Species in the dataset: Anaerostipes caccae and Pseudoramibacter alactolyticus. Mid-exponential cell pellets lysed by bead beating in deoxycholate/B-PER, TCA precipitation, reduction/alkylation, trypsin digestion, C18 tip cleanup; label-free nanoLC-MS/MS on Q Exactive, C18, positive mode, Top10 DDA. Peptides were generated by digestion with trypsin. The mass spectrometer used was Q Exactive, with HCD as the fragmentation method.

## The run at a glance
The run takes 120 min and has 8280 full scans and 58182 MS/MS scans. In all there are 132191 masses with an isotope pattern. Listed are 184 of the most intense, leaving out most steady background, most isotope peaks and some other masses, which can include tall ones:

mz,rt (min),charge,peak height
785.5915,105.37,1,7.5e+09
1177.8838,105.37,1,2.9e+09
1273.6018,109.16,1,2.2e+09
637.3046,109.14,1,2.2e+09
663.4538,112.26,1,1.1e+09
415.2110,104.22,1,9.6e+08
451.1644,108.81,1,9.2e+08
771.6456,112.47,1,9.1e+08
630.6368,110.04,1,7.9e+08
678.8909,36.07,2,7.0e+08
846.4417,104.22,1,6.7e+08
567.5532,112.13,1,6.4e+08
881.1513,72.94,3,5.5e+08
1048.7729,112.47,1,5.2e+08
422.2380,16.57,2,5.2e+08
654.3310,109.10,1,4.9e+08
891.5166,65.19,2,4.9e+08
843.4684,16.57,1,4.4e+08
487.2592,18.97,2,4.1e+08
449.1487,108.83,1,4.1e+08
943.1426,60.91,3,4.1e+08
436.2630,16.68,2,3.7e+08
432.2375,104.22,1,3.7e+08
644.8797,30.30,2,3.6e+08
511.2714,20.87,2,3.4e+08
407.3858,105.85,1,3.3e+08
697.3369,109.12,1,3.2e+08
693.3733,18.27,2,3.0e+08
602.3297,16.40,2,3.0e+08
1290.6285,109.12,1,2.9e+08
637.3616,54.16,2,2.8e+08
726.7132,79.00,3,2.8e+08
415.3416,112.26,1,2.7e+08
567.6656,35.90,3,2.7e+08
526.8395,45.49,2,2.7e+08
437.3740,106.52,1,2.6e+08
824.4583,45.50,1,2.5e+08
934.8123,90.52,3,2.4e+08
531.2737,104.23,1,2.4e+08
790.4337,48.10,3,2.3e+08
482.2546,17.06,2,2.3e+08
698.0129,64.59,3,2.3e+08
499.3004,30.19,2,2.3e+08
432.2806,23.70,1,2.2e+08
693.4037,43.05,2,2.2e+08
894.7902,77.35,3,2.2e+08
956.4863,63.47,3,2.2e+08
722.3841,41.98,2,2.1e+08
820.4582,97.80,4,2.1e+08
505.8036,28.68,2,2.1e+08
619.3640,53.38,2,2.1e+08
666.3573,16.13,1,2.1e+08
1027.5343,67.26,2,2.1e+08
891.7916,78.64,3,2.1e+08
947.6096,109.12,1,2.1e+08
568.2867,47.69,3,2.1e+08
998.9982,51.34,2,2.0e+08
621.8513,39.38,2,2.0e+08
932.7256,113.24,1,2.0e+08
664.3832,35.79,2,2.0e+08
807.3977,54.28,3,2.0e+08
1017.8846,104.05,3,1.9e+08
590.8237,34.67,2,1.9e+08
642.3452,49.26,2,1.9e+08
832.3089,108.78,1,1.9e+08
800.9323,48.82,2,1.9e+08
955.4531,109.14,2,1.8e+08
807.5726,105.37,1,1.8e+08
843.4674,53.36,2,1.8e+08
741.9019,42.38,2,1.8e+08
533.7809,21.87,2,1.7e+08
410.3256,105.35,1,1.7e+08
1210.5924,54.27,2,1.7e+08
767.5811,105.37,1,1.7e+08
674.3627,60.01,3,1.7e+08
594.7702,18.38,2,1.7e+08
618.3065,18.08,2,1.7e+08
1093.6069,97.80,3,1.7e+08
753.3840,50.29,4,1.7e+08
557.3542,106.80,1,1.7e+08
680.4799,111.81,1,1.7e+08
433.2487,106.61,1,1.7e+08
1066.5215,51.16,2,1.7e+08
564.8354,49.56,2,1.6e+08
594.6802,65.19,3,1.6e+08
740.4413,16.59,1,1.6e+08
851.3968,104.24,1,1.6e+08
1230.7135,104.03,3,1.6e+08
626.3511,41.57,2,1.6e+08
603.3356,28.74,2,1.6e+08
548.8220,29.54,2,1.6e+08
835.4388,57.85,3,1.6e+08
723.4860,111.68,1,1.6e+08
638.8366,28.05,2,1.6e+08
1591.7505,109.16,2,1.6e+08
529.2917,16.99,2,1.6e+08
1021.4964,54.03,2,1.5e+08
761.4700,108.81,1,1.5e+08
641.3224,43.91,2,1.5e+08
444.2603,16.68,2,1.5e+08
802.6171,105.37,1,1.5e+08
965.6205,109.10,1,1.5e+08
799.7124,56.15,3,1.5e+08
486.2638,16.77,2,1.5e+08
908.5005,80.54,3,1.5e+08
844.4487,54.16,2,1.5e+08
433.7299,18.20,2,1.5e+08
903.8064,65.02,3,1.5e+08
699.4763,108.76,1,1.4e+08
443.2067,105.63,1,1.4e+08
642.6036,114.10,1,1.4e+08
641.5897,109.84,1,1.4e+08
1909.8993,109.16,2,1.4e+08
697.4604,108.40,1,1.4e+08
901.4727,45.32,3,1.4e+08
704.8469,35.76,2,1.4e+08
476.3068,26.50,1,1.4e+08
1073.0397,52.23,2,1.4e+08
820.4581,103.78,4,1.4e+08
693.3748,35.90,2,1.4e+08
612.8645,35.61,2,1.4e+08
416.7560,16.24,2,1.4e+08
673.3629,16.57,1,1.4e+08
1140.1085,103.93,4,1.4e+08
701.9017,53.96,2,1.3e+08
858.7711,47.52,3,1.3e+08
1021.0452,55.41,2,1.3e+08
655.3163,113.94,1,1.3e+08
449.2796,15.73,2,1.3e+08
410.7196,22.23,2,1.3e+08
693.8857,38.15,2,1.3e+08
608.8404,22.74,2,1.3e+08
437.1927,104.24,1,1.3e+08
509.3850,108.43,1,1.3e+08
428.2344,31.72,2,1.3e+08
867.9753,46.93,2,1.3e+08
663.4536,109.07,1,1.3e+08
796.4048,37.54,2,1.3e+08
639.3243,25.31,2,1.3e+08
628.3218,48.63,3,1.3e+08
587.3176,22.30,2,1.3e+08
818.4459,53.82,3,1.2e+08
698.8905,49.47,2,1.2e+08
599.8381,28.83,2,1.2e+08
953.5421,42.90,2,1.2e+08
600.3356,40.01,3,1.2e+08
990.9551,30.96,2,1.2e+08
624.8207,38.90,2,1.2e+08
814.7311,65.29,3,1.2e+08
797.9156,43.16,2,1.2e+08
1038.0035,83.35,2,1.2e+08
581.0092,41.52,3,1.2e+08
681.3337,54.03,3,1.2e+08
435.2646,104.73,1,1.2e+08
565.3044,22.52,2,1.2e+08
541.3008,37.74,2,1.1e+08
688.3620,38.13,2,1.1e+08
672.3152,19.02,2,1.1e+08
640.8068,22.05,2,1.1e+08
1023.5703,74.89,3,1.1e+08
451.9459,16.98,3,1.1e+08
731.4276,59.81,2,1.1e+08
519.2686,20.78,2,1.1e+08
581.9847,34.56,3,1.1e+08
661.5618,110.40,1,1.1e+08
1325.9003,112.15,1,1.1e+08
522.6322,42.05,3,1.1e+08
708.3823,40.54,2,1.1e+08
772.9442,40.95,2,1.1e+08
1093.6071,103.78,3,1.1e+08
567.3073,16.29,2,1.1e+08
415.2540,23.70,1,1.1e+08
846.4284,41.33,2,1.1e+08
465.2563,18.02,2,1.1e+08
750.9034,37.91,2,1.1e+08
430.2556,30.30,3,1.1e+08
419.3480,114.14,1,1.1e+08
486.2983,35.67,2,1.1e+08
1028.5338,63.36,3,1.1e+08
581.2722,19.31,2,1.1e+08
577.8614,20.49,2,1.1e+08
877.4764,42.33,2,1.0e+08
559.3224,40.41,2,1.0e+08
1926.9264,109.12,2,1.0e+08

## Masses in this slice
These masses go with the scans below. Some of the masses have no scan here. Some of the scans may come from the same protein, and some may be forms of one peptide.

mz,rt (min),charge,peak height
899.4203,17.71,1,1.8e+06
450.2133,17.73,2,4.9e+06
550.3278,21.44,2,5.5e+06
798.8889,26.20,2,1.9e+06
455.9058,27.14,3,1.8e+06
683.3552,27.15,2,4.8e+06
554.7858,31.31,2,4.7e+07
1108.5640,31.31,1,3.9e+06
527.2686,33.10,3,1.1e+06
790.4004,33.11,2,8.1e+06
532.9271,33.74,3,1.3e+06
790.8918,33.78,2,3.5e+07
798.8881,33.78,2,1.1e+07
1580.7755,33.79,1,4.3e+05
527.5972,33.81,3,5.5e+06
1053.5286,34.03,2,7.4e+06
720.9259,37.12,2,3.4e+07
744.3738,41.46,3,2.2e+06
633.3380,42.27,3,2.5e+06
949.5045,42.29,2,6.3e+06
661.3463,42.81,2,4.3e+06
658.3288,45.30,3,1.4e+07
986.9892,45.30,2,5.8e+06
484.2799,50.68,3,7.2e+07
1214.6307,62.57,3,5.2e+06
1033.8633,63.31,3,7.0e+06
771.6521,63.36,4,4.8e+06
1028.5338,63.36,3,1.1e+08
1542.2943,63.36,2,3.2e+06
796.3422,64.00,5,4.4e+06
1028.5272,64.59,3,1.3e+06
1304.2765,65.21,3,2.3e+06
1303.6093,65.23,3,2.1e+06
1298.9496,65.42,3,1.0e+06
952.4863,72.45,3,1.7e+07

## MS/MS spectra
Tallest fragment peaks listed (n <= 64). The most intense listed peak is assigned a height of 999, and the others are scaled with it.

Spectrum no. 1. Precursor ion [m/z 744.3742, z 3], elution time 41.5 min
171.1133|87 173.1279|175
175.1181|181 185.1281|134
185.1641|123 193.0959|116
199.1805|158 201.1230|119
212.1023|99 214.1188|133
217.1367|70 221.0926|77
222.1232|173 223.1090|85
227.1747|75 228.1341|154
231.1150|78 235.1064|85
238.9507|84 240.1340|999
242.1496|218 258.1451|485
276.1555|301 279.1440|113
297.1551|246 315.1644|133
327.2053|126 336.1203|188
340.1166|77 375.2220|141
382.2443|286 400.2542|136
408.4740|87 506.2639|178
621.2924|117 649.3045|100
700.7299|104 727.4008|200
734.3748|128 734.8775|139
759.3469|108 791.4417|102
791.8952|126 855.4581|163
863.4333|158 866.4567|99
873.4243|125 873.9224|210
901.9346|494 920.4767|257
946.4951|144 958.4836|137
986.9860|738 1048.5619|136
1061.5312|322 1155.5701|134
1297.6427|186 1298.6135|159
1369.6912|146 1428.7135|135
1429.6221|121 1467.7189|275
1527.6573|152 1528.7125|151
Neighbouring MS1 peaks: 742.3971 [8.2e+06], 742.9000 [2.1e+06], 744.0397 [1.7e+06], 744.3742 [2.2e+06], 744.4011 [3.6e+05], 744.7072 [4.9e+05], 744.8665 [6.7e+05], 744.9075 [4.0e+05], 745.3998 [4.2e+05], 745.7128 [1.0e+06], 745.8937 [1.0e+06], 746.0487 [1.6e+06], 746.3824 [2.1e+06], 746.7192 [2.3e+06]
ID: EKGIGYDVLTDRYVDMVEK at M+1
Posterior probability: 99%
Ion assignments:
| m/z | ion |
|---|---|
| 276.1555 | y2+ |
| 375.2220 | y3+ |
| 506.2639 | y4+ |
| 621.2924 | y5+ |
| 734.3748 | y12++ |
| 791.8952 | y13++ |
| 873.4243 | y14++ |
| 901.9346 | y15++ |
| 958.4836 | y16++ |
| 986.9860 | y17++ |
| 258.1451 | b2+ |
| 315.1644 | b3+ |
| 240.1340 | b2-H2O+ |
| 297.1551 | b3-H2O+ |
| 228.1341 | int GIG |
| 336.1203 | int GYD |
| 734.8775 | y12++ 13C |
| 873.9224 | y14++ 13C |

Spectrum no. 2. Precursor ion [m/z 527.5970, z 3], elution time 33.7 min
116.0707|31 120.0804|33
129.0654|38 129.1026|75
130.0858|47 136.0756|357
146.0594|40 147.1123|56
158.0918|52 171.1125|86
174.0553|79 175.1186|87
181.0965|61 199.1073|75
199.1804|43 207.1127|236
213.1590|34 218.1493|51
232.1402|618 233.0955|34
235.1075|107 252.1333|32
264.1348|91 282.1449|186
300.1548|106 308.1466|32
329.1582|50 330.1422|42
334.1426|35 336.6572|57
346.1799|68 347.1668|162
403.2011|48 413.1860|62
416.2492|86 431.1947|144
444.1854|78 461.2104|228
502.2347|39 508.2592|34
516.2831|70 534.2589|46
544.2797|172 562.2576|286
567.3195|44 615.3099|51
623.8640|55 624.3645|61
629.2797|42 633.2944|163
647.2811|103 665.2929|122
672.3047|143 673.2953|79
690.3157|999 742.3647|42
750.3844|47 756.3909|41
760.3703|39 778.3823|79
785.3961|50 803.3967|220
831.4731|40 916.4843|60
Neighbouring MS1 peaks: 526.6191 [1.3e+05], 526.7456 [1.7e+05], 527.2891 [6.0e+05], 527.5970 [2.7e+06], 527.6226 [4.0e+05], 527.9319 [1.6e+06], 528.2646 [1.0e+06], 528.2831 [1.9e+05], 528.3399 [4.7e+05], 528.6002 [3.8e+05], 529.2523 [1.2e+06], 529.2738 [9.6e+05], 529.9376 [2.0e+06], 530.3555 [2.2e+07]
ID: YAPTTMLIGATNN[Deamidated]GR
Posterior probability: 98%
Ion assignments:
| m/z | ion |
|---|---|
| 175.1186 | y1+ |
| 232.1402 | y2+ |
| 347.1668 | y3+ |
| 461.2104 | y4+ |
| 562.2576 | y5+ |
| 633.2944 | y6+ |
| 690.3157 | y7+ |
| 803.3967 | y8+ |
| 916.4843 | y9+ |
| 235.1075 | b2+ |
| 534.2589 | b5+ |
| 665.2929 | b6+ |
| 778.3823 | b7+ |
| 158.0918 | y1-NH3+ |
| 329.1582 | y3-H2O+ |
| 330.1422 | y3-NH3+ |
| 444.1854 | y4-NH3+ |
| 308.1466 | y6-H2O++ |
| 672.3047 | y7-H2O+ |
| 673.2953 | y7-NH3+ |
| 336.6572 | y7-H2O++ |
| 785.3961 | y8-H2O+ |
| 647.2811 | b6-H2O+ |
| 760.3703 | b7-H2O+ |
| 207.1127 | a2+ |
| 750.3844 | a7+ |
| 129.0654 | int GA |
| 171.1125 | int IG |
| 181.0965 | int PT-H2O |
| 199.1073 | int PT |
| 233.0955 | int TM |
| 282.1449 | int PTT-H2O |
| 300.1548 | int PTT |
| 334.1426 | int TTM |
| 346.1799 | int TML |
| 431.1947 | int PTTM |
| 544.2797 | int PTTML |
| 136.0756 | immonium Y |

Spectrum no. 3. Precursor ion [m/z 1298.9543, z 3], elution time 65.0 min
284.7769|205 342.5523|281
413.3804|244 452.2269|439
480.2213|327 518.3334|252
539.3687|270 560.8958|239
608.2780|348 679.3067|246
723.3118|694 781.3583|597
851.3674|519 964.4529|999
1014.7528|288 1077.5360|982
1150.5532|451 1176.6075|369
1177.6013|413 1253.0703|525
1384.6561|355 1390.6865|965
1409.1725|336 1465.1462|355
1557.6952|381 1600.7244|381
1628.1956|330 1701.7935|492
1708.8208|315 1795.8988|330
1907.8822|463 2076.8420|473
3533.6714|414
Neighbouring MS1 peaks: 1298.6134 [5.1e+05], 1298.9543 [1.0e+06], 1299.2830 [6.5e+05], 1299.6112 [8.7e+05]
ID: AAAEHGADQLIVVDGPEYAHFTTDAYANAIC[Carbamidomethyl]EMLTK at M+2
Posterior probability: 90%
Ion assignments:
| m/z | ion |
|---|---|
| 781.3583 | y6+ |
| 1150.5532 | y10+ |
| 1384.6561 | y12+ |
| 1600.7244 | y14+ |
| 1701.7935 | y15+ |
| 480.2213 | b5+ |
| 608.2780 | b7+ |
| 723.3118 | b8+ |
| 851.3674 | b9+ |
| 964.4529 | b10+ |
| 1077.5360 | b11+ |
| 1176.6075 | b12+ |
| 1390.6865 | b14+ |
| 1907.8822 | b19+ |
| 3533.6714 | y32-NH3+ |
| 452.2269 | a5+ |
| 1177.6013 | b12+ 13C |

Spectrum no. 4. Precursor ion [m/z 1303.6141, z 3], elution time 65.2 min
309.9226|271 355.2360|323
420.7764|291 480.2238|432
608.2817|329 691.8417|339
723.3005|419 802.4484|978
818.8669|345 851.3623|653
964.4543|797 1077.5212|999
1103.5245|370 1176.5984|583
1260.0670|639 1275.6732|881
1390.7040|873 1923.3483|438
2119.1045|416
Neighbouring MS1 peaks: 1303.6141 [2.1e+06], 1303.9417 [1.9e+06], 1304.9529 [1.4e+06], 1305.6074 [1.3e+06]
ID: AAAEHGADQLIVVDGPEYAHFTTDAYANAIC[Carbamidomethyl]EM[Oxidation]LTK
Posterior probability: 90%
Ion assignments:
| m/z | ion |
|---|---|
| 1260.0670 | y22++ |
| 480.2238 | b5+ |
| 608.2817 | b7+ |
| 723.3005 | b8+ |
| 851.3623 | b9+ |
| 964.4543 | b10+ |
| 1077.5212 | b11+ |
| 1176.5984 | b12+ |
| 1275.6732 | b13+ |
| 1390.7040 | b14+ |
| 355.2360 | int QLI |

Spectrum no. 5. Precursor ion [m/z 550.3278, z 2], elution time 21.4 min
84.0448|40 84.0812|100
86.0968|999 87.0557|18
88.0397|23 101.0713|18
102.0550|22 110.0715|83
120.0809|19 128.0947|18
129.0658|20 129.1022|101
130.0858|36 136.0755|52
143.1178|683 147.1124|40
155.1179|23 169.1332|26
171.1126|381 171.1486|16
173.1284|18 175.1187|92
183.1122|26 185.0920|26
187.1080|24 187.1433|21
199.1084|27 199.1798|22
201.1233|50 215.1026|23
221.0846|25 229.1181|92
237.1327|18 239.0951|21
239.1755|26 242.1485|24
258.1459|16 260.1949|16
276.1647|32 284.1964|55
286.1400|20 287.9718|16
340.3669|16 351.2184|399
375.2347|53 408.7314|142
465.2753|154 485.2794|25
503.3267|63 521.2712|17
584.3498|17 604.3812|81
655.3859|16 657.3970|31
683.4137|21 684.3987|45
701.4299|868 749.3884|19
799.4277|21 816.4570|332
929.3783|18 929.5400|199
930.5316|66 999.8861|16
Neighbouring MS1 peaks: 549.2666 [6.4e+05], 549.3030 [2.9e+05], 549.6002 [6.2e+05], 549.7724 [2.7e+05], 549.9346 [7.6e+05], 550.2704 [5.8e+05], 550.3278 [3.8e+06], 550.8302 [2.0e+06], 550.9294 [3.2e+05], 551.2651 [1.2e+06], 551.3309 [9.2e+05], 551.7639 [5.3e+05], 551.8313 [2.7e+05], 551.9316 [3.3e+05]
ID: GIIDPTKVTR
Posterior probability: 99%
Ion assignments:
| m/z | ion |
|---|---|
| 175.1187 | y1+ |
| 276.1647 | y2+ |
| 375.2347 | y3+ |
| 503.3267 | y4+ |
| 604.3812 | y5+ |
| 701.4299 | y6+ |
| 351.2184 | y6++ |
| 816.4570 | y7+ |
| 408.7314 | y7++ |
| 929.5400 | y8+ |
| 465.2753 | y8++ |
| 171.1126 | b2+ |
| 284.1964 | b3+ |
| 683.4137 | y6-H2O+ |
| 684.3987 | y6-NH3+ |
| 799.4277 | y7-NH3+ |
| 143.1178 | a2+ |
| 173.1284 | int VT-CO |
| 183.1122 | int VT-H2O |
| 199.1084 | int PT |
| 201.1233 | int VT |
| 229.1181 | int ID |
| 84.0812 | immonium K-NH3 |
| 86.0968 | immonium L/I |
| 88.0397 | immonium D |

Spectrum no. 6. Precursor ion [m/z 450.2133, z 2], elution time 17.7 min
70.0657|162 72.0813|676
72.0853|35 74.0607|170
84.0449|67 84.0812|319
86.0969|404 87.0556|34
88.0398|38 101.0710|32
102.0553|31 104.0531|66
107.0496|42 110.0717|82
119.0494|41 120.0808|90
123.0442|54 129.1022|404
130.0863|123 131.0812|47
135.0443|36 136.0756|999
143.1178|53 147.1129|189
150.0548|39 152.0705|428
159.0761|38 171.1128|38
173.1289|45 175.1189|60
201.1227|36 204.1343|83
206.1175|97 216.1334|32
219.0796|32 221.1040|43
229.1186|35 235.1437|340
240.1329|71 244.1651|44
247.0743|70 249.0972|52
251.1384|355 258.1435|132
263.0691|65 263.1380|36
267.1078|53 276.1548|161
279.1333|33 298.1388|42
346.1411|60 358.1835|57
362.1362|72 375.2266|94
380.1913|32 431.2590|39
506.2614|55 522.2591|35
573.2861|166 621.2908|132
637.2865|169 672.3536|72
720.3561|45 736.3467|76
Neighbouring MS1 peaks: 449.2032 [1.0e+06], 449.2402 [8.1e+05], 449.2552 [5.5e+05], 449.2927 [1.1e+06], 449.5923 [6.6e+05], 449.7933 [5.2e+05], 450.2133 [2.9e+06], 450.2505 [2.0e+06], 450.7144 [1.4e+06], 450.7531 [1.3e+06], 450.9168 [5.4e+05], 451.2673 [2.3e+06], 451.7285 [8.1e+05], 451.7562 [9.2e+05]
ID: YVDM[Oxidation]VEK
Posterior probability: 99%
Ion assignments:
| m/z | ion |
|---|---|
| 147.1129 | y1+ |
| 276.1548 | y2+ |
| 375.2266 | y3+ |
| 522.2591 | y4+ |
| 637.2865 | y5+ |
| 736.3467 | y6+ |
| 263.1380 | b2+ |
| 129.1022 | y1-H2O+ |
| 130.0863 | y1-NH3+ |
| 258.1435 | y2-H2O+ |
| 573.2861 | y5-CH4SO+ |
| 672.3536 | y6-CH4SO+ |
| 235.1437 | a2+ |
| 362.1362 | int VDM[Oxidation] |
| 72.0813 | immonium V |
| 84.0449 | immonium E-H2O |
| 84.0812 | immonium K-NH3 |
| 88.0398 | immonium D |
| 102.0553 | immonium E |
| 104.0531 | immonium M |
| 136.0756 | immonium Y |

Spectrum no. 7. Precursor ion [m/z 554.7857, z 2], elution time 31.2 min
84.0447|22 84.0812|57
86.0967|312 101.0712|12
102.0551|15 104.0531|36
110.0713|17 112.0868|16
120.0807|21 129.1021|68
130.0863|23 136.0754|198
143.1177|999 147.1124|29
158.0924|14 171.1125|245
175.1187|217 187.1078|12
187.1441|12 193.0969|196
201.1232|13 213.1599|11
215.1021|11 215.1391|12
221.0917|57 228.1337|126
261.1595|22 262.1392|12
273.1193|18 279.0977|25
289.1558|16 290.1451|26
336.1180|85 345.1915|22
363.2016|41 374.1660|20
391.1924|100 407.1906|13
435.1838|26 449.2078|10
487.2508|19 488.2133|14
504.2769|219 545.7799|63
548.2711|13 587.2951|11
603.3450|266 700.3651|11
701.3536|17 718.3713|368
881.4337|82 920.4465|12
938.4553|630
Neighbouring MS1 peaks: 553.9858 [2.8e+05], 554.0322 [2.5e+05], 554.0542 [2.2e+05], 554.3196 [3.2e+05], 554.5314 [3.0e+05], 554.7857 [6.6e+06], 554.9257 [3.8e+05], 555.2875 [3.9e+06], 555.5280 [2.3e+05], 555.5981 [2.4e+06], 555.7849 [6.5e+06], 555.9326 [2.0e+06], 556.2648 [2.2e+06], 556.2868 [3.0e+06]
ID: GIGYDVLTDR
Posterior probability: 99%
Ion assignments:
| m/z | ion |
|---|---|
| 175.1187 | y1+ |
| 290.1451 | y2+ |
| 504.2769 | y4+ |
| 603.3450 | y5+ |
| 881.4337 | y7+ |
| 938.4553 | y8+ |
| 171.1125 | b2+ |
| 228.1337 | b3+ |
| 391.1924 | b4+ |
| 718.3713 | b7+ |
| 158.0924 | y1-NH3+ |
| 273.1193 | y2-NH3+ |
| 374.1660 | y3-NH3+ |
| 487.2508 | y4-NH3+ |
| 920.4465 | y8-H2O+ |
| 488.2133 | b5-H2O+ |
| 700.3651 | b7-H2O+ |
| 143.1177 | a2+ |
| 363.2016 | a4+ |
| 545.7799 | prec-H2O++ |
| 187.1078 | int DV-CO |
| 187.1441 | int LT-CO |
| 193.0969 | int GY-CO |
| 213.1599 | int VL |
| 215.1021 | int DV |
| 215.1391 | int LT |
| 221.0917 | int GY |
| 279.0977 | int YD |
| 336.1180 | int GYD |
| 435.1838 | int GYDV |
| 86.0967 | immonium L/I |
| 112.0868 | immonium R-NH3 |
| 136.0754 | immonium Y |

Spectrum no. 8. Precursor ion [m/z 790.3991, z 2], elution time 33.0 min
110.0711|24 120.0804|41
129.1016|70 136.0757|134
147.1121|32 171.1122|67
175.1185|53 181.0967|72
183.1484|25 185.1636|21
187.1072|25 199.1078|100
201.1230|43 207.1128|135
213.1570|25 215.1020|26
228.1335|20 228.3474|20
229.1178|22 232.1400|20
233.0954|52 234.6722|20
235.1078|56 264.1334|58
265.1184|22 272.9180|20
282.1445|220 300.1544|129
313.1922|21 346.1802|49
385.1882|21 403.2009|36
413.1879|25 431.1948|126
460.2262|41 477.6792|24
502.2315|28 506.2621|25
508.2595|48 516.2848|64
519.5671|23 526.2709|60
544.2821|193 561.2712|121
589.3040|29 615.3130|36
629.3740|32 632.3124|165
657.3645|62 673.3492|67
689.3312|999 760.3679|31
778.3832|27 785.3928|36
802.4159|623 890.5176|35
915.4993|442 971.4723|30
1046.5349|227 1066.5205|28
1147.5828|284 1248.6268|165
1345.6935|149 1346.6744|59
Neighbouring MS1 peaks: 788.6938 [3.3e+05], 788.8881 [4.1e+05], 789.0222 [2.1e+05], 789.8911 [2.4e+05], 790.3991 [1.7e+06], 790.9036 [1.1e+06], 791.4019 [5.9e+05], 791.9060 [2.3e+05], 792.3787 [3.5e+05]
Compared with scan 2, the neutral mass is about 0.99 Da lighter. The peaks in common include scan 2's b2+, b7+, y1+ and y2+. Moved by the same mass: scan 2's y3+ to 346.1802, y4+ to 460.2262, y5+ to 561.2712, y6+ to 632.3124, y7+ to 689.3312.
ID: YAPTTMLIGATNNGR
Posterior probability: 99%
Ion assignments:
| m/z | ion |
|---|---|
| 175.1185 | y1+ |
| 232.1400 | y2+ |
| 346.1802 | y3+ |
| 460.2262 | y4+ |
| 561.2712 | y5+ |
| 632.3124 | y6+ |
| 689.3312 | y7+ |
| 802.4159 | y8+ |
| 915.4993 | y9+ |
| 1046.5349 | y10+ |
| 1147.5828 | y11+ |
| 1248.6268 | y12+ |
| 1345.6935 | y13+ |
| 673.3492 | y13++ |
| 235.1078 | b2+ |
| 778.3832 | b7+ |
| 785.3928 | y8-NH3+ |
| 760.3679 | b7-H2O+ |
| 207.1128 | a2+ |
| 171.1122 | int IG |
| 181.0967 | int PT-H2O |
| 199.1078 | int PT |
| 233.0954 | int TM |
| 282.1445 | int PTT-H2O |
| 300.1544 | int PTT |
| 431.1948 | int PTTM |
| 544.2821 | int PTTML |
| 657.3645 | int PTTMLI |
| 136.0757 | immonium Y |

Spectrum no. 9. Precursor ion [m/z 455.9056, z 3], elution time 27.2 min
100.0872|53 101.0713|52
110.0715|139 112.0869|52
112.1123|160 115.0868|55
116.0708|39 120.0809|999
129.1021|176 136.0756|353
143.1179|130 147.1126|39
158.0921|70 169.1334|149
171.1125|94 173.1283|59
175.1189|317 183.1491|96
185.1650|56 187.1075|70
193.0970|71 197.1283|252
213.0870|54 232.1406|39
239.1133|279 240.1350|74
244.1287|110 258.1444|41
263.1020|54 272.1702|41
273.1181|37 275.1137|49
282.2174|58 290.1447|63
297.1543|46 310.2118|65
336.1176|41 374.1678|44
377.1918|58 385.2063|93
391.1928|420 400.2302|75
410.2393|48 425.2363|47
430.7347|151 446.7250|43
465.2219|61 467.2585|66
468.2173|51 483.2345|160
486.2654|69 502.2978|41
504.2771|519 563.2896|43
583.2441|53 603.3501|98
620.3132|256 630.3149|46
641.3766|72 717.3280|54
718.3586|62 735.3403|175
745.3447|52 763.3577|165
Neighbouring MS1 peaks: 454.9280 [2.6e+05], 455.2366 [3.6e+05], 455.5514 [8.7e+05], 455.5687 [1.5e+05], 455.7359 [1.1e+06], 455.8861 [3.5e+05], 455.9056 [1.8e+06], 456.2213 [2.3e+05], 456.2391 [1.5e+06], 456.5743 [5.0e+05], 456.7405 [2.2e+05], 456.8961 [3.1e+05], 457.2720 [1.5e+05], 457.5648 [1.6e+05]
Relative to scan 7, this peptide measures about 257.14 Da heavier. Shared peaks include scan 7's y1+, y2+, y4+ and y5+.
ID: EKGIGYDVLTDR
Posterior probability: 99%
Ion assignments:
| m/z | ion |
|---|---|
| 175.1189 | y1+ |
| 290.1447 | y2+ |
| 391.1928 | y3+ |
| 504.2771 | y4+ |
| 603.3501 | y5+ |
| 258.1444 | b2+ |
| 763.3577 | b7+ |
| 158.0921 | y1-NH3+ |
| 273.1181 | y2-NH3+ |
| 374.1678 | y3-NH3+ |
| 486.2654 | y4-H2O+ |
| 244.1287 | y4-NH3++ |
| 240.1350 | b2-H2O+ |
| 297.1543 | b3-H2O+ |
| 410.2393 | b4-H2O+ |
| 467.2585 | b5-H2O+ |
| 745.3447 | b7-H2O+ |
| 336.1176 | int GYD |
| 112.0869 | immonium R-NH3 |
| 136.0756 | immonium Y |

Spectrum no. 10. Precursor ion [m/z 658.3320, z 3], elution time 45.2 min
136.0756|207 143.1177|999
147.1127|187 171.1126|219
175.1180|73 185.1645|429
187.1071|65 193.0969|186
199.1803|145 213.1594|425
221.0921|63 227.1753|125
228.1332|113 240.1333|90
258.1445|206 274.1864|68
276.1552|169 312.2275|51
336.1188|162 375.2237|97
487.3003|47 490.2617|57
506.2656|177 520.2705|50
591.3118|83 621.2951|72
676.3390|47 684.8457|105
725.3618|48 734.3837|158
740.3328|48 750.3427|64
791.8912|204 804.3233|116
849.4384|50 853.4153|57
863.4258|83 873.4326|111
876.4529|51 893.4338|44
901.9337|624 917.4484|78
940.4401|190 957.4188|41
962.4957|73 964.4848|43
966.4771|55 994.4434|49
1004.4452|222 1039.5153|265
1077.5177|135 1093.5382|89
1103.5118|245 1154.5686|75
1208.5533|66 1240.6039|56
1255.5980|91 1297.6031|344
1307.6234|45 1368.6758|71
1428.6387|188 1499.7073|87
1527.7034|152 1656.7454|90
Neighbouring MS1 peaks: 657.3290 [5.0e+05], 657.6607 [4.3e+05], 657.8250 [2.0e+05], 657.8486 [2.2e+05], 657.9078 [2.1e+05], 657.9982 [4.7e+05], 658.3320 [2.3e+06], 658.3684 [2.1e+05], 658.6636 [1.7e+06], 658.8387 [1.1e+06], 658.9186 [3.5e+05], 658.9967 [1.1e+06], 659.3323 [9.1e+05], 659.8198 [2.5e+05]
Against scan 7, this peptide measures about 864.42 Da heavier. The peaks in common include scan 7's b2+ and b3+. Moved by the same mass: that scan's y1+ to 1039.5153 (y8+ here), y2+ to 1154.5686 (y9+ here), y4+ to 1368.6758 (y11+ here).
ID: GIGYDVLTDRYVDMVEK
Posterior probability: 90%
Ion assignments:
| m/z | ion |
|---|---|
| 147.1127 | y1+ |
| 276.1552 | y2+ |
| 375.2237 | y3+ |
| 506.2656 | y4+ |
| 621.2951 | y5+ |
| 1039.5153 | y8+ |
| 520.2705 | y8++ |
| 1154.5686 | y9+ |
| 1255.5980 | y10+ |
| 1368.6758 | y11+ |
| 684.8457 | y11++ |
| 734.3837 | y12++ |
| 791.8912 | y13++ |
| 873.4326 | y14++ |
| 901.9337 | y15++ |
| 171.1126 | b2+ |
| 228.1332 | b3+ |
| 258.1445 | y2-H2O+ |
| 676.3390 | y11-NH3++ |
| 893.4338 | y15-NH3++ |
| 725.3618 | b13-H2O++ |
| 143.1177 | a2+ |
| 185.1645 | int VL-CO |
| 193.0969 | int GY-CO |
| 213.1594 | int VL |
| 221.0921 | int GY |
| 336.1188 | int GYD |
| 136.0756 | immonium Y |

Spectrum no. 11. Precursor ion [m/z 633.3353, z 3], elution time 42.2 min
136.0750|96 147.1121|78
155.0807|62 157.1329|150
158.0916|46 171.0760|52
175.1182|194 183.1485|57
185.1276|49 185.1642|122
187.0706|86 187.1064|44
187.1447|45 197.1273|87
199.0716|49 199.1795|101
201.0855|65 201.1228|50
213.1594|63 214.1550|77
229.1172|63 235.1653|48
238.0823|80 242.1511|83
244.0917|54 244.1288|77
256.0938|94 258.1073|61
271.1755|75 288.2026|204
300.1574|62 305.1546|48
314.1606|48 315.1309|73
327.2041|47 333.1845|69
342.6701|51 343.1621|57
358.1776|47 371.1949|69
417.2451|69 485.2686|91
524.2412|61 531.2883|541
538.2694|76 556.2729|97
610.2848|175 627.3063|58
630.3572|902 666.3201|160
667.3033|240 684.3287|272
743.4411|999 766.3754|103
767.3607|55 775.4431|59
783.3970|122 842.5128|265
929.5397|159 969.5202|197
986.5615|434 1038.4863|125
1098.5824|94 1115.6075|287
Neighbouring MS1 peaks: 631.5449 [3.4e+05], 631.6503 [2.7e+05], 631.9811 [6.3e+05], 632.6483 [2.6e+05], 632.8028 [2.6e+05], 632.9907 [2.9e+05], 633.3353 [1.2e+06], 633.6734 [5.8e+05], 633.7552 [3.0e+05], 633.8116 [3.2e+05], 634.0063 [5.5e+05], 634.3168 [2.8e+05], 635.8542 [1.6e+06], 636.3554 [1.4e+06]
ID: QIAENAGVEGSVIVNELR
Posterior probability: 99%
Ion assignments:
| m/z | ion |
|---|---|
| 175.1182 | y1+ |
| 288.2026 | y2+ |
| 417.2451 | y3+ |
| 531.2883 | y4+ |
| 630.3572 | y5+ |
| 743.4411 | y6+ |
| 842.5128 | y7+ |
| 929.5397 | y8+ |
| 986.5615 | y9+ |
| 1115.6075 | y10+ |
| 242.1511 | b2+ |
| 556.2729 | b5+ |
| 627.3063 | b6+ |
| 684.3287 | b7+ |
| 783.3970 | b8+ |
| 158.0916 | y1-NH3+ |
| 271.1755 | y2-NH3+ |
| 485.2686 | y9-NH3++ |
| 1098.5824 | y10-NH3+ |
| 610.2848 | b6-NH3+ |
| 666.3201 | b7-H2O+ |
| 667.3033 | b7-NH3+ |
| 766.3754 | b8-NH3+ |
| 1038.4863 | b11-H2O+ |
| 214.1550 | a2+ |
| 157.1329 | int IA-CO |
| 185.1276 | int IA |
| 185.1642 | int VI-CO |
| 187.0706 | int EG |
| 187.1064 | int SV |
| 201.0855 | int AE |
| 201.1228 | int VE-CO |
| 213.1594 | int VI |
| 229.1172 | int VE |
| 244.0917 | int EN |
| 244.1288 | int GSV |
| 315.1309 | int AEN |
| 327.2041 | int IVN |
| 343.1621 | int VNE |

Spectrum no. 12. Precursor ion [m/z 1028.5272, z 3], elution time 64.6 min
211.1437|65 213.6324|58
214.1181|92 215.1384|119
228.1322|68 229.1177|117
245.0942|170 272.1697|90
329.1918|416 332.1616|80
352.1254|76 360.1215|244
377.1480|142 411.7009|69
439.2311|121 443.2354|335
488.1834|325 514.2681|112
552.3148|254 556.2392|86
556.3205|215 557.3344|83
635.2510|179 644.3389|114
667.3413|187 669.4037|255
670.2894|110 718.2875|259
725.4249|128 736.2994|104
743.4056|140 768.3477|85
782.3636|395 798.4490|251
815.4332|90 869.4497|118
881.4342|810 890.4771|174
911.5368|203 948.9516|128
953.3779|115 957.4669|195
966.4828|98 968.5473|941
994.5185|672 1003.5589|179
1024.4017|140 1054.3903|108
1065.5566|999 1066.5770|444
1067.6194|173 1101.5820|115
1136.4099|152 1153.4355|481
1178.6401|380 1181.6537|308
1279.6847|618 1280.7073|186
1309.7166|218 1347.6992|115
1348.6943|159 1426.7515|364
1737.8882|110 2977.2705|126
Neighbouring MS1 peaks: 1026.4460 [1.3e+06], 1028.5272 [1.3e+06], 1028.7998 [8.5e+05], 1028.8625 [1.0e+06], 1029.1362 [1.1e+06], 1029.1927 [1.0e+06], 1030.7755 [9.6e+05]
ID: TKDLWVFIETNPDGSAQNVGLELLNPGR
Posterior probability: 90%
Ion assignments:
| m/z | ion |
|---|---|
| 329.1918 | y3+ |
| 443.2354 | y4+ |
| 556.3205 | y5+ |
| 669.4037 | y6+ |
| 798.4490 | y7+ |
| 911.5368 | y8+ |
| 968.5473 | y9+ |
| 1067.6194 | y10+ |
| 1181.6537 | y11+ |
| 1309.7166 | y12+ |
| 644.3389 | b5+ |
| 743.4056 | b6+ |
| 890.4771 | b7+ |
| 1003.5589 | b8+ |
| 1347.6992 | b11+ |
| 514.2681 | int DLWV |
| 556.2392 | int PDGSAQ |
| 1348.6943 | b11+ 13C |

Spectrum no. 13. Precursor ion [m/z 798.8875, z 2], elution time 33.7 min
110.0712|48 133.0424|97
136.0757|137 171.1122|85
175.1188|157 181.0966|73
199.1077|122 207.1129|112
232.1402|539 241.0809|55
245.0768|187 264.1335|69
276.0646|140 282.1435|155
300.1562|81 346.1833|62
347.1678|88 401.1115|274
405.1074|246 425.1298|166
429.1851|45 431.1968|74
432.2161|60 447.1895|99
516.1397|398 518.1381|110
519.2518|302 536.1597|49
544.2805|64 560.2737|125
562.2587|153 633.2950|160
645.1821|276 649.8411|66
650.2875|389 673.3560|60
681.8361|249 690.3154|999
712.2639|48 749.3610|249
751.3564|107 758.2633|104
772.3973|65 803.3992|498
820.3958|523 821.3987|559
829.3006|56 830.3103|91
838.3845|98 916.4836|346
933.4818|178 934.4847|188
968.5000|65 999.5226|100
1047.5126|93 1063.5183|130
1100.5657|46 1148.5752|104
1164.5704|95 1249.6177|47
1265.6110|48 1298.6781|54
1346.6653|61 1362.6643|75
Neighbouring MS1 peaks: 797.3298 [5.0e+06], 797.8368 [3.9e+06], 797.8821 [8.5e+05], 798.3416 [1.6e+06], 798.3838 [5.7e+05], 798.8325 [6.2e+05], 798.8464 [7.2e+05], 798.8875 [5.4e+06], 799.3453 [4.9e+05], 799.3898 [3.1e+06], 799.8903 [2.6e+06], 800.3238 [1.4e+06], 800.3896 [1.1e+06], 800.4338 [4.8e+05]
Against scan 2, the neutral mass is about 15.99 Da heavier. Shared peaks include scan 2's y1+, y2+, y3+, y5+, y6+, y7+, y8+ and y9+.
ID: YAPTTM[Oxidation]LIGATNN[Deamidated]GR
Posterior probability: 95%
Ion assignments:
| m/z | ion |
|---|---|
| 175.1188 | y1+ |
| 232.1402 | y2+ |
| 347.1678 | y3+ |
| 562.2587 | y5+ |
| 633.2950 | y6+ |
| 690.3154 | y7+ |
| 803.3992 | y8+ |
| 916.4836 | y9+ |
| 1063.5183 | y10+ |
| 1164.5704 | y11+ |
| 1265.6110 | y12+ |
| 1362.6643 | y13+ |
| 681.8361 | y13++ |
| 999.5226 | y10-CH4SO+ |
| 1100.5657 | y11-CH4SO+ |
| 649.8411 | y13-CH4SO++ |
| 207.1129 | a2+ |
| 282.1435 | int PTT-H2O |
| 300.1562 | int PTT |
| 447.1895 | int PTTM[Oxidation] |
| 560.2737 | int PTTM[Oxidation]L |
| 673.3560 | int PTTM[Oxidation]LI |
| 136.0757 | immonium Y |

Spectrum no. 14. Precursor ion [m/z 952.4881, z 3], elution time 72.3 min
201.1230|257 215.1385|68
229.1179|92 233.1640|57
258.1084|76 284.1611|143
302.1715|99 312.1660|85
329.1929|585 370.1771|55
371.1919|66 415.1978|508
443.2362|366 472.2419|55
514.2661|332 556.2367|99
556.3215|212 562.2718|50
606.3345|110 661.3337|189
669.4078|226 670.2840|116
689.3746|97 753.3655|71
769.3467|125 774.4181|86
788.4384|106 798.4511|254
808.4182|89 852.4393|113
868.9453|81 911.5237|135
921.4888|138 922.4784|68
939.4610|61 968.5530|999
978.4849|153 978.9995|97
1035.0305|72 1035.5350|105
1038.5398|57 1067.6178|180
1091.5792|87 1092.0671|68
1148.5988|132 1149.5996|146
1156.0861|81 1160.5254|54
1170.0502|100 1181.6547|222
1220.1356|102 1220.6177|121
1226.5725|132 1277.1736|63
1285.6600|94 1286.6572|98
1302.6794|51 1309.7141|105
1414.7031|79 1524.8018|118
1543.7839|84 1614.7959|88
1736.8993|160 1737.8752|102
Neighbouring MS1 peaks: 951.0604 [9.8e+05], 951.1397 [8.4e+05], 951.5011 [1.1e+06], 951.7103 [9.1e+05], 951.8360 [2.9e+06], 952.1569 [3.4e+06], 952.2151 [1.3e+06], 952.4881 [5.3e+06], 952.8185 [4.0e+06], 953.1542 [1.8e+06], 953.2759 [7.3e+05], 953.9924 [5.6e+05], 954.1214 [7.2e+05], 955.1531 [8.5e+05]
ID: DLWVFIETNPDGSAQNVGLELLNPGR at M+1
Posterior probability: 98%
Ion assignments:
| m/z | ion |
|---|---|
| 329.1929 | y3+ |
| 443.2362 | y4+ |
| 556.3215 | y5+ |
| 669.4078 | y6+ |
| 798.4511 | y7+ |
| 911.5237 | y8+ |
| 968.5530 | y9+ |
| 1067.6178 | y10+ |
| 1181.6547 | y11+ |
| 1309.7141 | y12+ |
| 1524.8018 | y15+ |
| 1736.8993 | y17+ |
| 868.9453 | y17++ |
| 1220.6177 | y23++ |
| 229.1179 | b2+ |
| 415.1978 | b3+ |
| 514.2661 | b4+ |
| 661.3337 | b5+ |
| 774.4181 | b6+ |
| 312.1660 | y3-NH3+ |
| 201.1230 | a2+ |
| 556.2367 | int PDGSAQ |

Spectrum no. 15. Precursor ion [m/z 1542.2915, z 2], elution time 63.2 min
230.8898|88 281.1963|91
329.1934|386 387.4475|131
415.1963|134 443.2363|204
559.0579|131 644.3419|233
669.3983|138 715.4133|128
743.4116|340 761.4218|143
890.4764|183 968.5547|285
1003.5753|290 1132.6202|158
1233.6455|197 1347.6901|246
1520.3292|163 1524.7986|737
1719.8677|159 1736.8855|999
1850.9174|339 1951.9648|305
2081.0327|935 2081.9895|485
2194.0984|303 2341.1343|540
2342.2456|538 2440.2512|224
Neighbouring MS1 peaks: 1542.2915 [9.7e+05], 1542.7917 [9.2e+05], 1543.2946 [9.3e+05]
The same neutral mass as scan 12, at another charge. Shared peaks include scan 12's b6+, b7+, b8+, b11+, y3+, y4+, y6+ and y9+.
ID: TKDLWVFIETNPDGSAQNVGLELLNPGR
Posterior probability: 90%
Ion assignments:
| m/z | ion |
|---|---|
| 329.1934 | y3+ |
| 443.2363 | y4+ |
| 669.3983 | y6+ |
| 968.5547 | y9+ |
| 1524.7986 | y15+ |
| 1736.8855 | y17+ |
| 1850.9174 | y18+ |
| 1951.9648 | y19+ |
| 2081.0327 | y20+ |
| 2194.0984 | y21+ |
| 2341.1343 | y22+ |
| 2440.2512 | y23+ |
| 644.3419 | b5+ |
| 743.4116 | b6+ |
| 890.4764 | b7+ |
| 1003.5753 | b8+ |
| 1132.6202 | b9+ |
| 1233.6455 | b10+ |
| 1347.6901 | b11+ |
| 1719.8677 | y17-NH3+ |
| 715.4133 | a6+ |
| 415.1963 | int DLW |

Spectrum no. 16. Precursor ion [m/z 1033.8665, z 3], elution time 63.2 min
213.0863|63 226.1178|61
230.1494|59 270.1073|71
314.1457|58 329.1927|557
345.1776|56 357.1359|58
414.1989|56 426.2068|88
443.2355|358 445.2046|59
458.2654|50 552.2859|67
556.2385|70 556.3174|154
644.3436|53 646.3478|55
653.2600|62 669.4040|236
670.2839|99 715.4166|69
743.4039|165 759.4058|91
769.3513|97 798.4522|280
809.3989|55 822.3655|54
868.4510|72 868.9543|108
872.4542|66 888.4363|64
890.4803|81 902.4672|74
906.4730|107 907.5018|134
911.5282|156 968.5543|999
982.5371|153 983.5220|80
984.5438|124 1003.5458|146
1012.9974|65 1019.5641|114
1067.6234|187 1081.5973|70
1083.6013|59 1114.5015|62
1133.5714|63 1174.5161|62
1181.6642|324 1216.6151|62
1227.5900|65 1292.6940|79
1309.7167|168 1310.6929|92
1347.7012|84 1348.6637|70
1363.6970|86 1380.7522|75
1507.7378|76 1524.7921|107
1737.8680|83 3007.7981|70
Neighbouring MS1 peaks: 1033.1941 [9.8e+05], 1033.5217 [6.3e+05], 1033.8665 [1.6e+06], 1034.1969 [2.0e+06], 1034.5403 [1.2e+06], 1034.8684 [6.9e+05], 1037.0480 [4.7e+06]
ID: TKDLWVFIETNP[Oxidation]DGSAQNVGLELLNPGR
Posterior probability: 25%
Also possible: TKDLW[Oxidation]VFIETNPDGSAQNVGLELLNPGR (5%)
Same sequence; the site is what is uncertain.
Ion assignments, taking the likeliest candidate:
| m/z | ion |
|---|---|
| 329.1927 | y3+ |
| 443.2355 | y4+ |
| 556.3174 | y5+ |
| 669.4040 | y6+ |
| 798.4522 | y7+ |
| 911.5282 | y8+ |
| 968.5543 | y9+ |
| 1067.6234 | y10+ |
| 1181.6642 | y11+ |
| 1309.7167 | y12+ |
| 1380.7522 | y13+ |
| 1524.7921 | y15+ |
| 230.1494 | b2+ |
| 345.1776 | b3+ |
| 458.2654 | b4+ |
| 644.3436 | b5+ |
| 743.4039 | b6+ |
| 890.4803 | b7+ |
| 1003.5458 | b8+ |
| 1347.7012 | b11+ |
| 426.2068 | y4-NH3+ |
| 1292.6940 | y12-NH3+ |
| 646.3478 | y12-H2O++ |
| 868.4510 | y17-NH3++ |
| 872.4542 | b7-H2O+ |
| 1216.6151 | b10-NH3+ |
| 715.4166 | a6+ |
| 314.1457 | int AQN |
| 868.9543 | y17-NH3++ 13C |

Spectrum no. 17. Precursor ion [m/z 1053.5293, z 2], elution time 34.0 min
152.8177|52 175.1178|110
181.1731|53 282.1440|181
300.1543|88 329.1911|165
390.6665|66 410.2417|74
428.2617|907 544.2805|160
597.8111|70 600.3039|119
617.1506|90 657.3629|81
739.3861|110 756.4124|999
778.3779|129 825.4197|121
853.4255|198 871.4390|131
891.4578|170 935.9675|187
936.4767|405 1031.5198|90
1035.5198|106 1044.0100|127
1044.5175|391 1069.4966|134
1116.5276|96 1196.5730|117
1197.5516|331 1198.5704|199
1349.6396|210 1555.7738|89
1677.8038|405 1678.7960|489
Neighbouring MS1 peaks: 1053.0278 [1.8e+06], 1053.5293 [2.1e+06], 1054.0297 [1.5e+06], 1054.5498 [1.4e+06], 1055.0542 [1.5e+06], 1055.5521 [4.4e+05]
ID: YAPTTMLIGATNN[Deamidated]GRDVGPR at M+1
Posterior probability: 90%
Ion assignments:
| m/z | ion |
|---|---|
| 175.1178 | y1+ |
| 329.1911 | y3+ |
| 428.2617 | y4+ |
| 756.4124 | y7+ |
| 871.4390 | y8+ |
| 935.9675 | y18++ |
| 778.3779 | b7+ |
| 891.4578 | b8+ |
| 1349.6396 | b13+ |
| 1677.8038 | b16+ |
| 739.3861 | y7-NH3+ |
| 853.4255 | y8-H2O+ |
| 1069.4966 | y10-NH3+ |
| 1196.5730 | y12-H2O+ |
| 1197.5516 | y12-NH3+ |
| 1044.0100 | prec-H2O++ |
| 1044.5175 | prec-NH3++ |
| 282.1440 | int PTT-H2O |
| 300.1543 | int PTT |
| 544.2805 | int PTTML |
| 657.3629 | int PTTMLI |
| 936.4767 | y18++ 13C |
| 1678.7960 | b16+ 13C |

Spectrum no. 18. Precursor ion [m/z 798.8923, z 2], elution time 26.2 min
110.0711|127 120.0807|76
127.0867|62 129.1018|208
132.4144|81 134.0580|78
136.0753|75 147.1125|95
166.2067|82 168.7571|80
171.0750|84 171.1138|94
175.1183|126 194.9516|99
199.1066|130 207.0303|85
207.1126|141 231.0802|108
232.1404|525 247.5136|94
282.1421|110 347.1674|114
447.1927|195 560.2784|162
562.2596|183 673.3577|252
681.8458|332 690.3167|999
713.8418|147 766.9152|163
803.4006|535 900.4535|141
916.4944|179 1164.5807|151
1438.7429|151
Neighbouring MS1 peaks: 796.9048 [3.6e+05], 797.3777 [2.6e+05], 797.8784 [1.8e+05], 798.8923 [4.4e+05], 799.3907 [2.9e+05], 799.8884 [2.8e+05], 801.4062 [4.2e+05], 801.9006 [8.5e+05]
The same precursor as scan 13, but 8 min earlier. The peaks in common include that scan's y2+, y3+, y5+, y7+, y8+, y9+, y11+ and y13++.
ID: YAPTTM[Oxidation]LIGATNN[Deamidated]GR
Posterior probability: 99%
Ion assignments:
| m/z | ion |
|---|---|
| 175.1183 | y1+ |
| 232.1404 | y2+ |
| 347.1674 | y3+ |
| 562.2596 | y5+ |
| 690.3167 | y7+ |
| 803.4006 | y8+ |
| 916.4944 | y9+ |
| 1164.5807 | y11+ |
| 681.8458 | y13++ |
| 207.1126 | a2+ |
| 171.1138 | int IG |
| 199.1066 | int PT |
| 447.1927 | int PTTM[Oxidation] |
| 560.2784 | int PTTM[Oxidation]L |
| 673.3577 | int PTTM[Oxidation]LI |
| 136.0753 | immonium Y |

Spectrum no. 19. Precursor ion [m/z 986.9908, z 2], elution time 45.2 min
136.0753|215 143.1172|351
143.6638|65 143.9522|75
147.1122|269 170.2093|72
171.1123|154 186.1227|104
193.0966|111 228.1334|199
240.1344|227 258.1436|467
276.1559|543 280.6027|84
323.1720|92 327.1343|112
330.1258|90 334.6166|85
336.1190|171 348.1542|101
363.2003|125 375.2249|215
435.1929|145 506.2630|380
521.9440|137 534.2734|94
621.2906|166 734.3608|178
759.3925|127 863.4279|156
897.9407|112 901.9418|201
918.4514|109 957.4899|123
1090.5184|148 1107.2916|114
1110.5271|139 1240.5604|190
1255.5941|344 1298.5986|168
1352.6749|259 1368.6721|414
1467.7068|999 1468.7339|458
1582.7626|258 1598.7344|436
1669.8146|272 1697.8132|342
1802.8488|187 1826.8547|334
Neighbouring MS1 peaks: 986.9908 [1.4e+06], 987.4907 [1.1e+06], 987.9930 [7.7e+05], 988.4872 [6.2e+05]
Same neutral mass as scan 10, at another charge and at about the same time. Recurring here: scan 10's y1+, y2+, y3+, y4+, y5+, y10+, y11+ and y15++.
ID: GIGYDVLTDRYVDMVEK
Posterior probability: 99%
Ion assignments:
| m/z | ion |
|---|---|
| 147.1122 | y1+ |
| 276.1559 | y2+ |
| 375.2249 | y3+ |
| 506.2630 | y4+ |
| 621.2906 | y5+ |
| 1255.5941 | y10+ |
| 1368.6721 | y11+ |
| 1582.7626 | y13+ |
| 1802.8488 | y15+ |
| 901.9418 | y15++ |
| 171.1123 | b2+ |
| 228.1334 | b3+ |
| 1352.6749 | b12+ |
| 1467.7068 | b13+ |
| 734.3608 | b13++ |
| 1598.7344 | b14+ |
| 1697.8132 | b15+ |
| 1826.8547 | b16+ |
| 258.1436 | y2-H2O+ |
| 143.1172 | a2+ |
| 1669.8146 | a15+ |
| 336.1190 | int GYD |
| 136.0753 | immonium Y |

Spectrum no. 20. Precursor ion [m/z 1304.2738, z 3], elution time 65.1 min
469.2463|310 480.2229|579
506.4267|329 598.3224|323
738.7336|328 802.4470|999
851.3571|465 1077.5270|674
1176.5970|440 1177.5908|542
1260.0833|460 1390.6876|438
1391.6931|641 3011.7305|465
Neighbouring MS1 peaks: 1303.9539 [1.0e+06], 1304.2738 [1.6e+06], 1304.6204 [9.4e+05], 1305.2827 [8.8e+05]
ID: AAAEHGADQLIVVDGPEYAHFTTDAYAN[Deamidated]AIC[Carbamidomethyl]EM[Oxidation]LTK at M+1
Posterior probability: 25%
Also possible: AAAEHGADQLIVVDGPEYAHFTTDAYANAIC[Carbamidomethyl]EM[Oxidation]LTK at M+2 (25%)
Deamidation and a 13C precursor both add about 1 Da.
Ion assignments, taking the likeliest candidate:
| m/z | ion |
|---|---|
| 480.2229 | b5+ |
| 851.3571 | b9+ |
| 1077.5270 | b11+ |
| 1176.5970 | b12+ |
| 1390.6876 | b14+ |
| 1177.5908 | b12+ 13C |
| 1391.6931 | b14+ 13C |

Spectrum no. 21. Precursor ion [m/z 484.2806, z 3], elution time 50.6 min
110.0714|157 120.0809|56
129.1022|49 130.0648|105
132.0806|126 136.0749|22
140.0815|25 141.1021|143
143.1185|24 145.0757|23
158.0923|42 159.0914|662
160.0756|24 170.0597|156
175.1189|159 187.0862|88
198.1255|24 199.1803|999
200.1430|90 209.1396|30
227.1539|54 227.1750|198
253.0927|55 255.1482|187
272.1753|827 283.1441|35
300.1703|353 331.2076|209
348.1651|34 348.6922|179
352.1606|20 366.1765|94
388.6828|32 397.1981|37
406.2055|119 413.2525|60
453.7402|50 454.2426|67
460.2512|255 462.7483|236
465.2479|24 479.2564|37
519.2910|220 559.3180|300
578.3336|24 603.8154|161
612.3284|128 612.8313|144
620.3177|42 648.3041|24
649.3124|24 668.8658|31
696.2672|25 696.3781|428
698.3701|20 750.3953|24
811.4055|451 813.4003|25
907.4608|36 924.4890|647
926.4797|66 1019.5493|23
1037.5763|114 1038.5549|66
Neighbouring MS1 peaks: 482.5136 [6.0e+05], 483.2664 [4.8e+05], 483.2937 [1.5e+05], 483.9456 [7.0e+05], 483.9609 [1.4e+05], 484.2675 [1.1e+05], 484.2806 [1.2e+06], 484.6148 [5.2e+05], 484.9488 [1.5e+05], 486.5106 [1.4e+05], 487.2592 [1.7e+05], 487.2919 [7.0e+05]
ID: unassigned
Part of the spectrum fits: LLWILDHVEGVR, charge 3, m/z 483.95; its peaks: y1+ 175.1189, b2+ 227.1750, y3+ 331.2076, b3+ 413.2525, y4+ 460.2512, y5+ 559.3180, y6+ 696.3781, y7+ 811.4055, y8+ 924.4890, y9+ 1037.5763

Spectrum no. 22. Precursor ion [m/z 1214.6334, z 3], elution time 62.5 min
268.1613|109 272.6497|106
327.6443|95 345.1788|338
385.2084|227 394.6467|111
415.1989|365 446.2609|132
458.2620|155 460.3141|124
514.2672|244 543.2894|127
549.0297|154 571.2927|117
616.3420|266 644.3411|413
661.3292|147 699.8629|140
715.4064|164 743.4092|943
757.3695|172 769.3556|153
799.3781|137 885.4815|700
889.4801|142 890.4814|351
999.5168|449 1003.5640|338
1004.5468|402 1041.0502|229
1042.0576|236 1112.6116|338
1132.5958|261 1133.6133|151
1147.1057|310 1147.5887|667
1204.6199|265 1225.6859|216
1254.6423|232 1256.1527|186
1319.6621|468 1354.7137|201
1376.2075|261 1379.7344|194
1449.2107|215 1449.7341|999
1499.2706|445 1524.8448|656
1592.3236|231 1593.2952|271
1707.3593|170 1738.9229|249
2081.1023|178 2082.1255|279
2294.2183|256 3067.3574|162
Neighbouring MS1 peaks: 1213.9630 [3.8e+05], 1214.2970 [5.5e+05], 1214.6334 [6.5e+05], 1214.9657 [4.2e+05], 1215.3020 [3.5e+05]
ID: TKDLWVFIETN[Deamidated]PDGSAQNVGLELLNPGRELADK at M+1
Posterior probability: 65%
Also possible: TKDLWVFIETNPDGSAQN[Deamidated]VGLELLNPGRELADK at M+1 (20%)
Ion assignments, taking the likeliest candidate:
| m/z | ion |
|---|---|
| 446.2609 | y4+ |
| 885.4815 | y8+ |
| 999.5168 | y9+ |
| 1112.6116 | y10+ |
| 1225.6859 | y11+ |
| 1354.7137 | y12+ |
| 1524.8448 | y14+ |
| 2081.1023 | y20+ |
| 1041.0502 | y20++ |
| 1147.1057 | y22++ |
| 1204.6199 | y23++ |
| 1319.6621 | y25++ |
| 1376.2075 | y26++ |
| 1449.7341 | y27++ |
| 1499.2706 | y28++ |
| 1592.3236 | y29++ |
| 345.1788 | b3+ |
| 458.2620 | b4+ |
| 644.3411 | b5+ |
| 743.4092 | b6+ |
| 890.4814 | b7+ |
| 1003.5640 | b8+ |
| 1132.5958 | b9+ |
| 415.1989 | int DLW |
| 514.2672 | int DLWV |

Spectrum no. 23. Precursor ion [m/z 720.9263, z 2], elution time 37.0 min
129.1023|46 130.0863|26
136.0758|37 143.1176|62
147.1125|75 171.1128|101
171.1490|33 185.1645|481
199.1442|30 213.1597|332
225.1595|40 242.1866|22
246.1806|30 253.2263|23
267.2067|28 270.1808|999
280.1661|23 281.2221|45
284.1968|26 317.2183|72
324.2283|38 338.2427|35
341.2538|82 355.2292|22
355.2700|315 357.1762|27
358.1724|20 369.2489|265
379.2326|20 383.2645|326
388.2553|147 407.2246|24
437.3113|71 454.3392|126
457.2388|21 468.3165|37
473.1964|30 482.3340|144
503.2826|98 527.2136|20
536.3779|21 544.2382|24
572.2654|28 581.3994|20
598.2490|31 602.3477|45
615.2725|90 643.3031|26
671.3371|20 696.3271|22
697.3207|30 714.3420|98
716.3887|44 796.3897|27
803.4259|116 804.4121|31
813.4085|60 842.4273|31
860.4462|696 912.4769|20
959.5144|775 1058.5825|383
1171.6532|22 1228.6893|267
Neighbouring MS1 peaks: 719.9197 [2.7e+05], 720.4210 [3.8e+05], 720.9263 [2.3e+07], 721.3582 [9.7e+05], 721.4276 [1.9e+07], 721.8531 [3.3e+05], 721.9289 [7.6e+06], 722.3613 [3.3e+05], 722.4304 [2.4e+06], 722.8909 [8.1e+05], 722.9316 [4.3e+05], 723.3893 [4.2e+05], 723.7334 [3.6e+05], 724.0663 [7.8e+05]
ID: LVGLVVGSNVDAAVK
Posterior probability: 99%
Ion assignments:
| m/z | ion |
|---|---|
| 147.1125 | y1+ |
| 246.1806 | y2+ |
| 317.2183 | y3+ |
| 388.2553 | y4+ |
| 503.2826 | y5+ |
| 602.3477 | y6+ |
| 716.3887 | y7+ |
| 803.4259 | y8+ |
| 860.4462 | y9+ |
| 959.5144 | y10+ |
| 1058.5825 | y11+ |
| 1228.6893 | y13+ |
| 213.1597 | b2+ |
| 270.1808 | b3+ |
| 383.2645 | b4+ |
| 482.3340 | b5+ |
| 581.3994 | b6+ |
| 129.1023 | y1-H2O+ |
| 130.0863 | y1-NH3+ |
| 842.4273 | y9-H2O+ |
| 185.1645 | a2+ |
| 242.1866 | a3+ |
| 355.2700 | a4+ |
| 454.3392 | a5+ |
| 143.1176 | int GL-CO |
| 171.1128 | int GL |
| 171.1490 | int VV-CO |
| 199.1442 | int VV |
| 357.1762 | int VDAA |
| 358.1724 | int VGSN |
| 369.2489 | int VGLV |

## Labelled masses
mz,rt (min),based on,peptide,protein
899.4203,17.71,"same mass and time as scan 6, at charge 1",YVDM[Oxidation]VEK,groL
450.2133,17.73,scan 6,YVDM[Oxidation]VEK,groL
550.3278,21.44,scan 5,GIIDPTKVTR,groL
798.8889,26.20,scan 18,YAPTTM[Oxidation]LIGATNN[Deamidated]GR,etfA
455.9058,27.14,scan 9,EKGIGYDVLTDR,groL
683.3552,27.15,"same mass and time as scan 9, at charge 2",EKGIGYDVLTDR,groL
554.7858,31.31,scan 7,GIGYDVLTDR,groL
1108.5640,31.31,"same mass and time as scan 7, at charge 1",GIGYDVLTDR,groL
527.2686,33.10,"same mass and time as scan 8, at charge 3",YAPTTMLIGATNNGR,etfA
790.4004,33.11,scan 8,YAPTTMLIGATNNGR,etfA
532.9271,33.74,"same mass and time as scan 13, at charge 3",YAPTTM[Oxidation]LIGATNN[Deamidated]GR,etfA
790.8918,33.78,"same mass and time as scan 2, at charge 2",YAPTTMLIGATNN[Deamidated]GR,etfA
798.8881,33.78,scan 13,YAPTTM[Oxidation]LIGATNN[Deamidated]GR,etfA
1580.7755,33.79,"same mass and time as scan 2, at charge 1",YAPTTMLIGATNN[Deamidated]GR,etfA
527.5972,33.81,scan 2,YAPTTMLIGATNN[Deamidated]GR,etfA
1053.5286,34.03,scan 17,YAPTTMLIGATNN[Deamidated]GRDVGPR at M+1,etfA
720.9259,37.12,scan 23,LVGLVVGSNVDAAVK,etfA
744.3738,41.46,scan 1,EKGIGYDVLTDRYVDMVEK at M+1,groL
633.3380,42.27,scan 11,QIAENAGVEGSVIVNELR,groL
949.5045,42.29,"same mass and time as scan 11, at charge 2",QIAENAGVEGSVIVNELR,groL
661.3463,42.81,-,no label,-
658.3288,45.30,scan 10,GIGYDVLTDRYVDMVEK,groL
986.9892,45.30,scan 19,GIGYDVLTDRYVDMVEK,groL
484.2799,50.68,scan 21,no label,-
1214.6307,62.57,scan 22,TKDLWVFIETN[Deamidated]PDGSAQNVGLELLNPGRELADK at M+1 (uncertain),etfA
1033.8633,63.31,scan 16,TKDLWVFIETNP[Oxidation]DGSAQNVGLELLNPGR (only a guess),"etfA, if the peptide is right"
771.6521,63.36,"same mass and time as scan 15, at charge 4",TKDLWVFIETNPDGSAQNVGLELLNPGR,etfA
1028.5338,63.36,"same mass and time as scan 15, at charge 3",TKDLWVFIETNPDGSAQNVGLELLNPGR,etfA
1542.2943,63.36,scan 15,TKDLWVFIETNPDGSAQNVGLELLNPGR,etfA
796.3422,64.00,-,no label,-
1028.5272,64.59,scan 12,TKDLWVFIETNPDGSAQNVGLELLNPGR,etfA
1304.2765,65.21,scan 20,AAAEHGADQLIVVDGPEYAHFTTDAYAN[Deamidated]AIC[Carbamidomethyl]EM[Oxidation]LTK at M+1 (only a guess),"etfA, if the peptide is right"
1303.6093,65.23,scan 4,AAAEHGADQLIVVDGPEYAHFTTDAYANAIC[Carbamidomethyl]EM[Oxidation]LTK,etfA
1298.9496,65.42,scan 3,AAAEHGADQLIVVDGPEYAHFTTDAYANAIC[Carbamidomethyl]EMLTK at M+2,etfA
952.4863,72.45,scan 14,DLWVFIETNPDGSAQNVGLELLNPGR at M+1,etfA

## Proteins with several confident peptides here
- Scans 1, 5, 6, 7, 9, 10, 11 and 19: 7 peptides of Chaperonin GroEL (groL, E6MF26). These scans cover residues 452-469 and 472-500 of its 542 residues.
- Scans 2, 3, 4, 8, 12, 13, 14, 15, 17, 18, 22 and 23: 7 peptides of Electron transfer flavoprotein FAD-binding domain protein (etfA, E6MI07). These scans cover residues 5-37 and 42-112 of its 335 residues. Scans 16 and 20 may belong here too.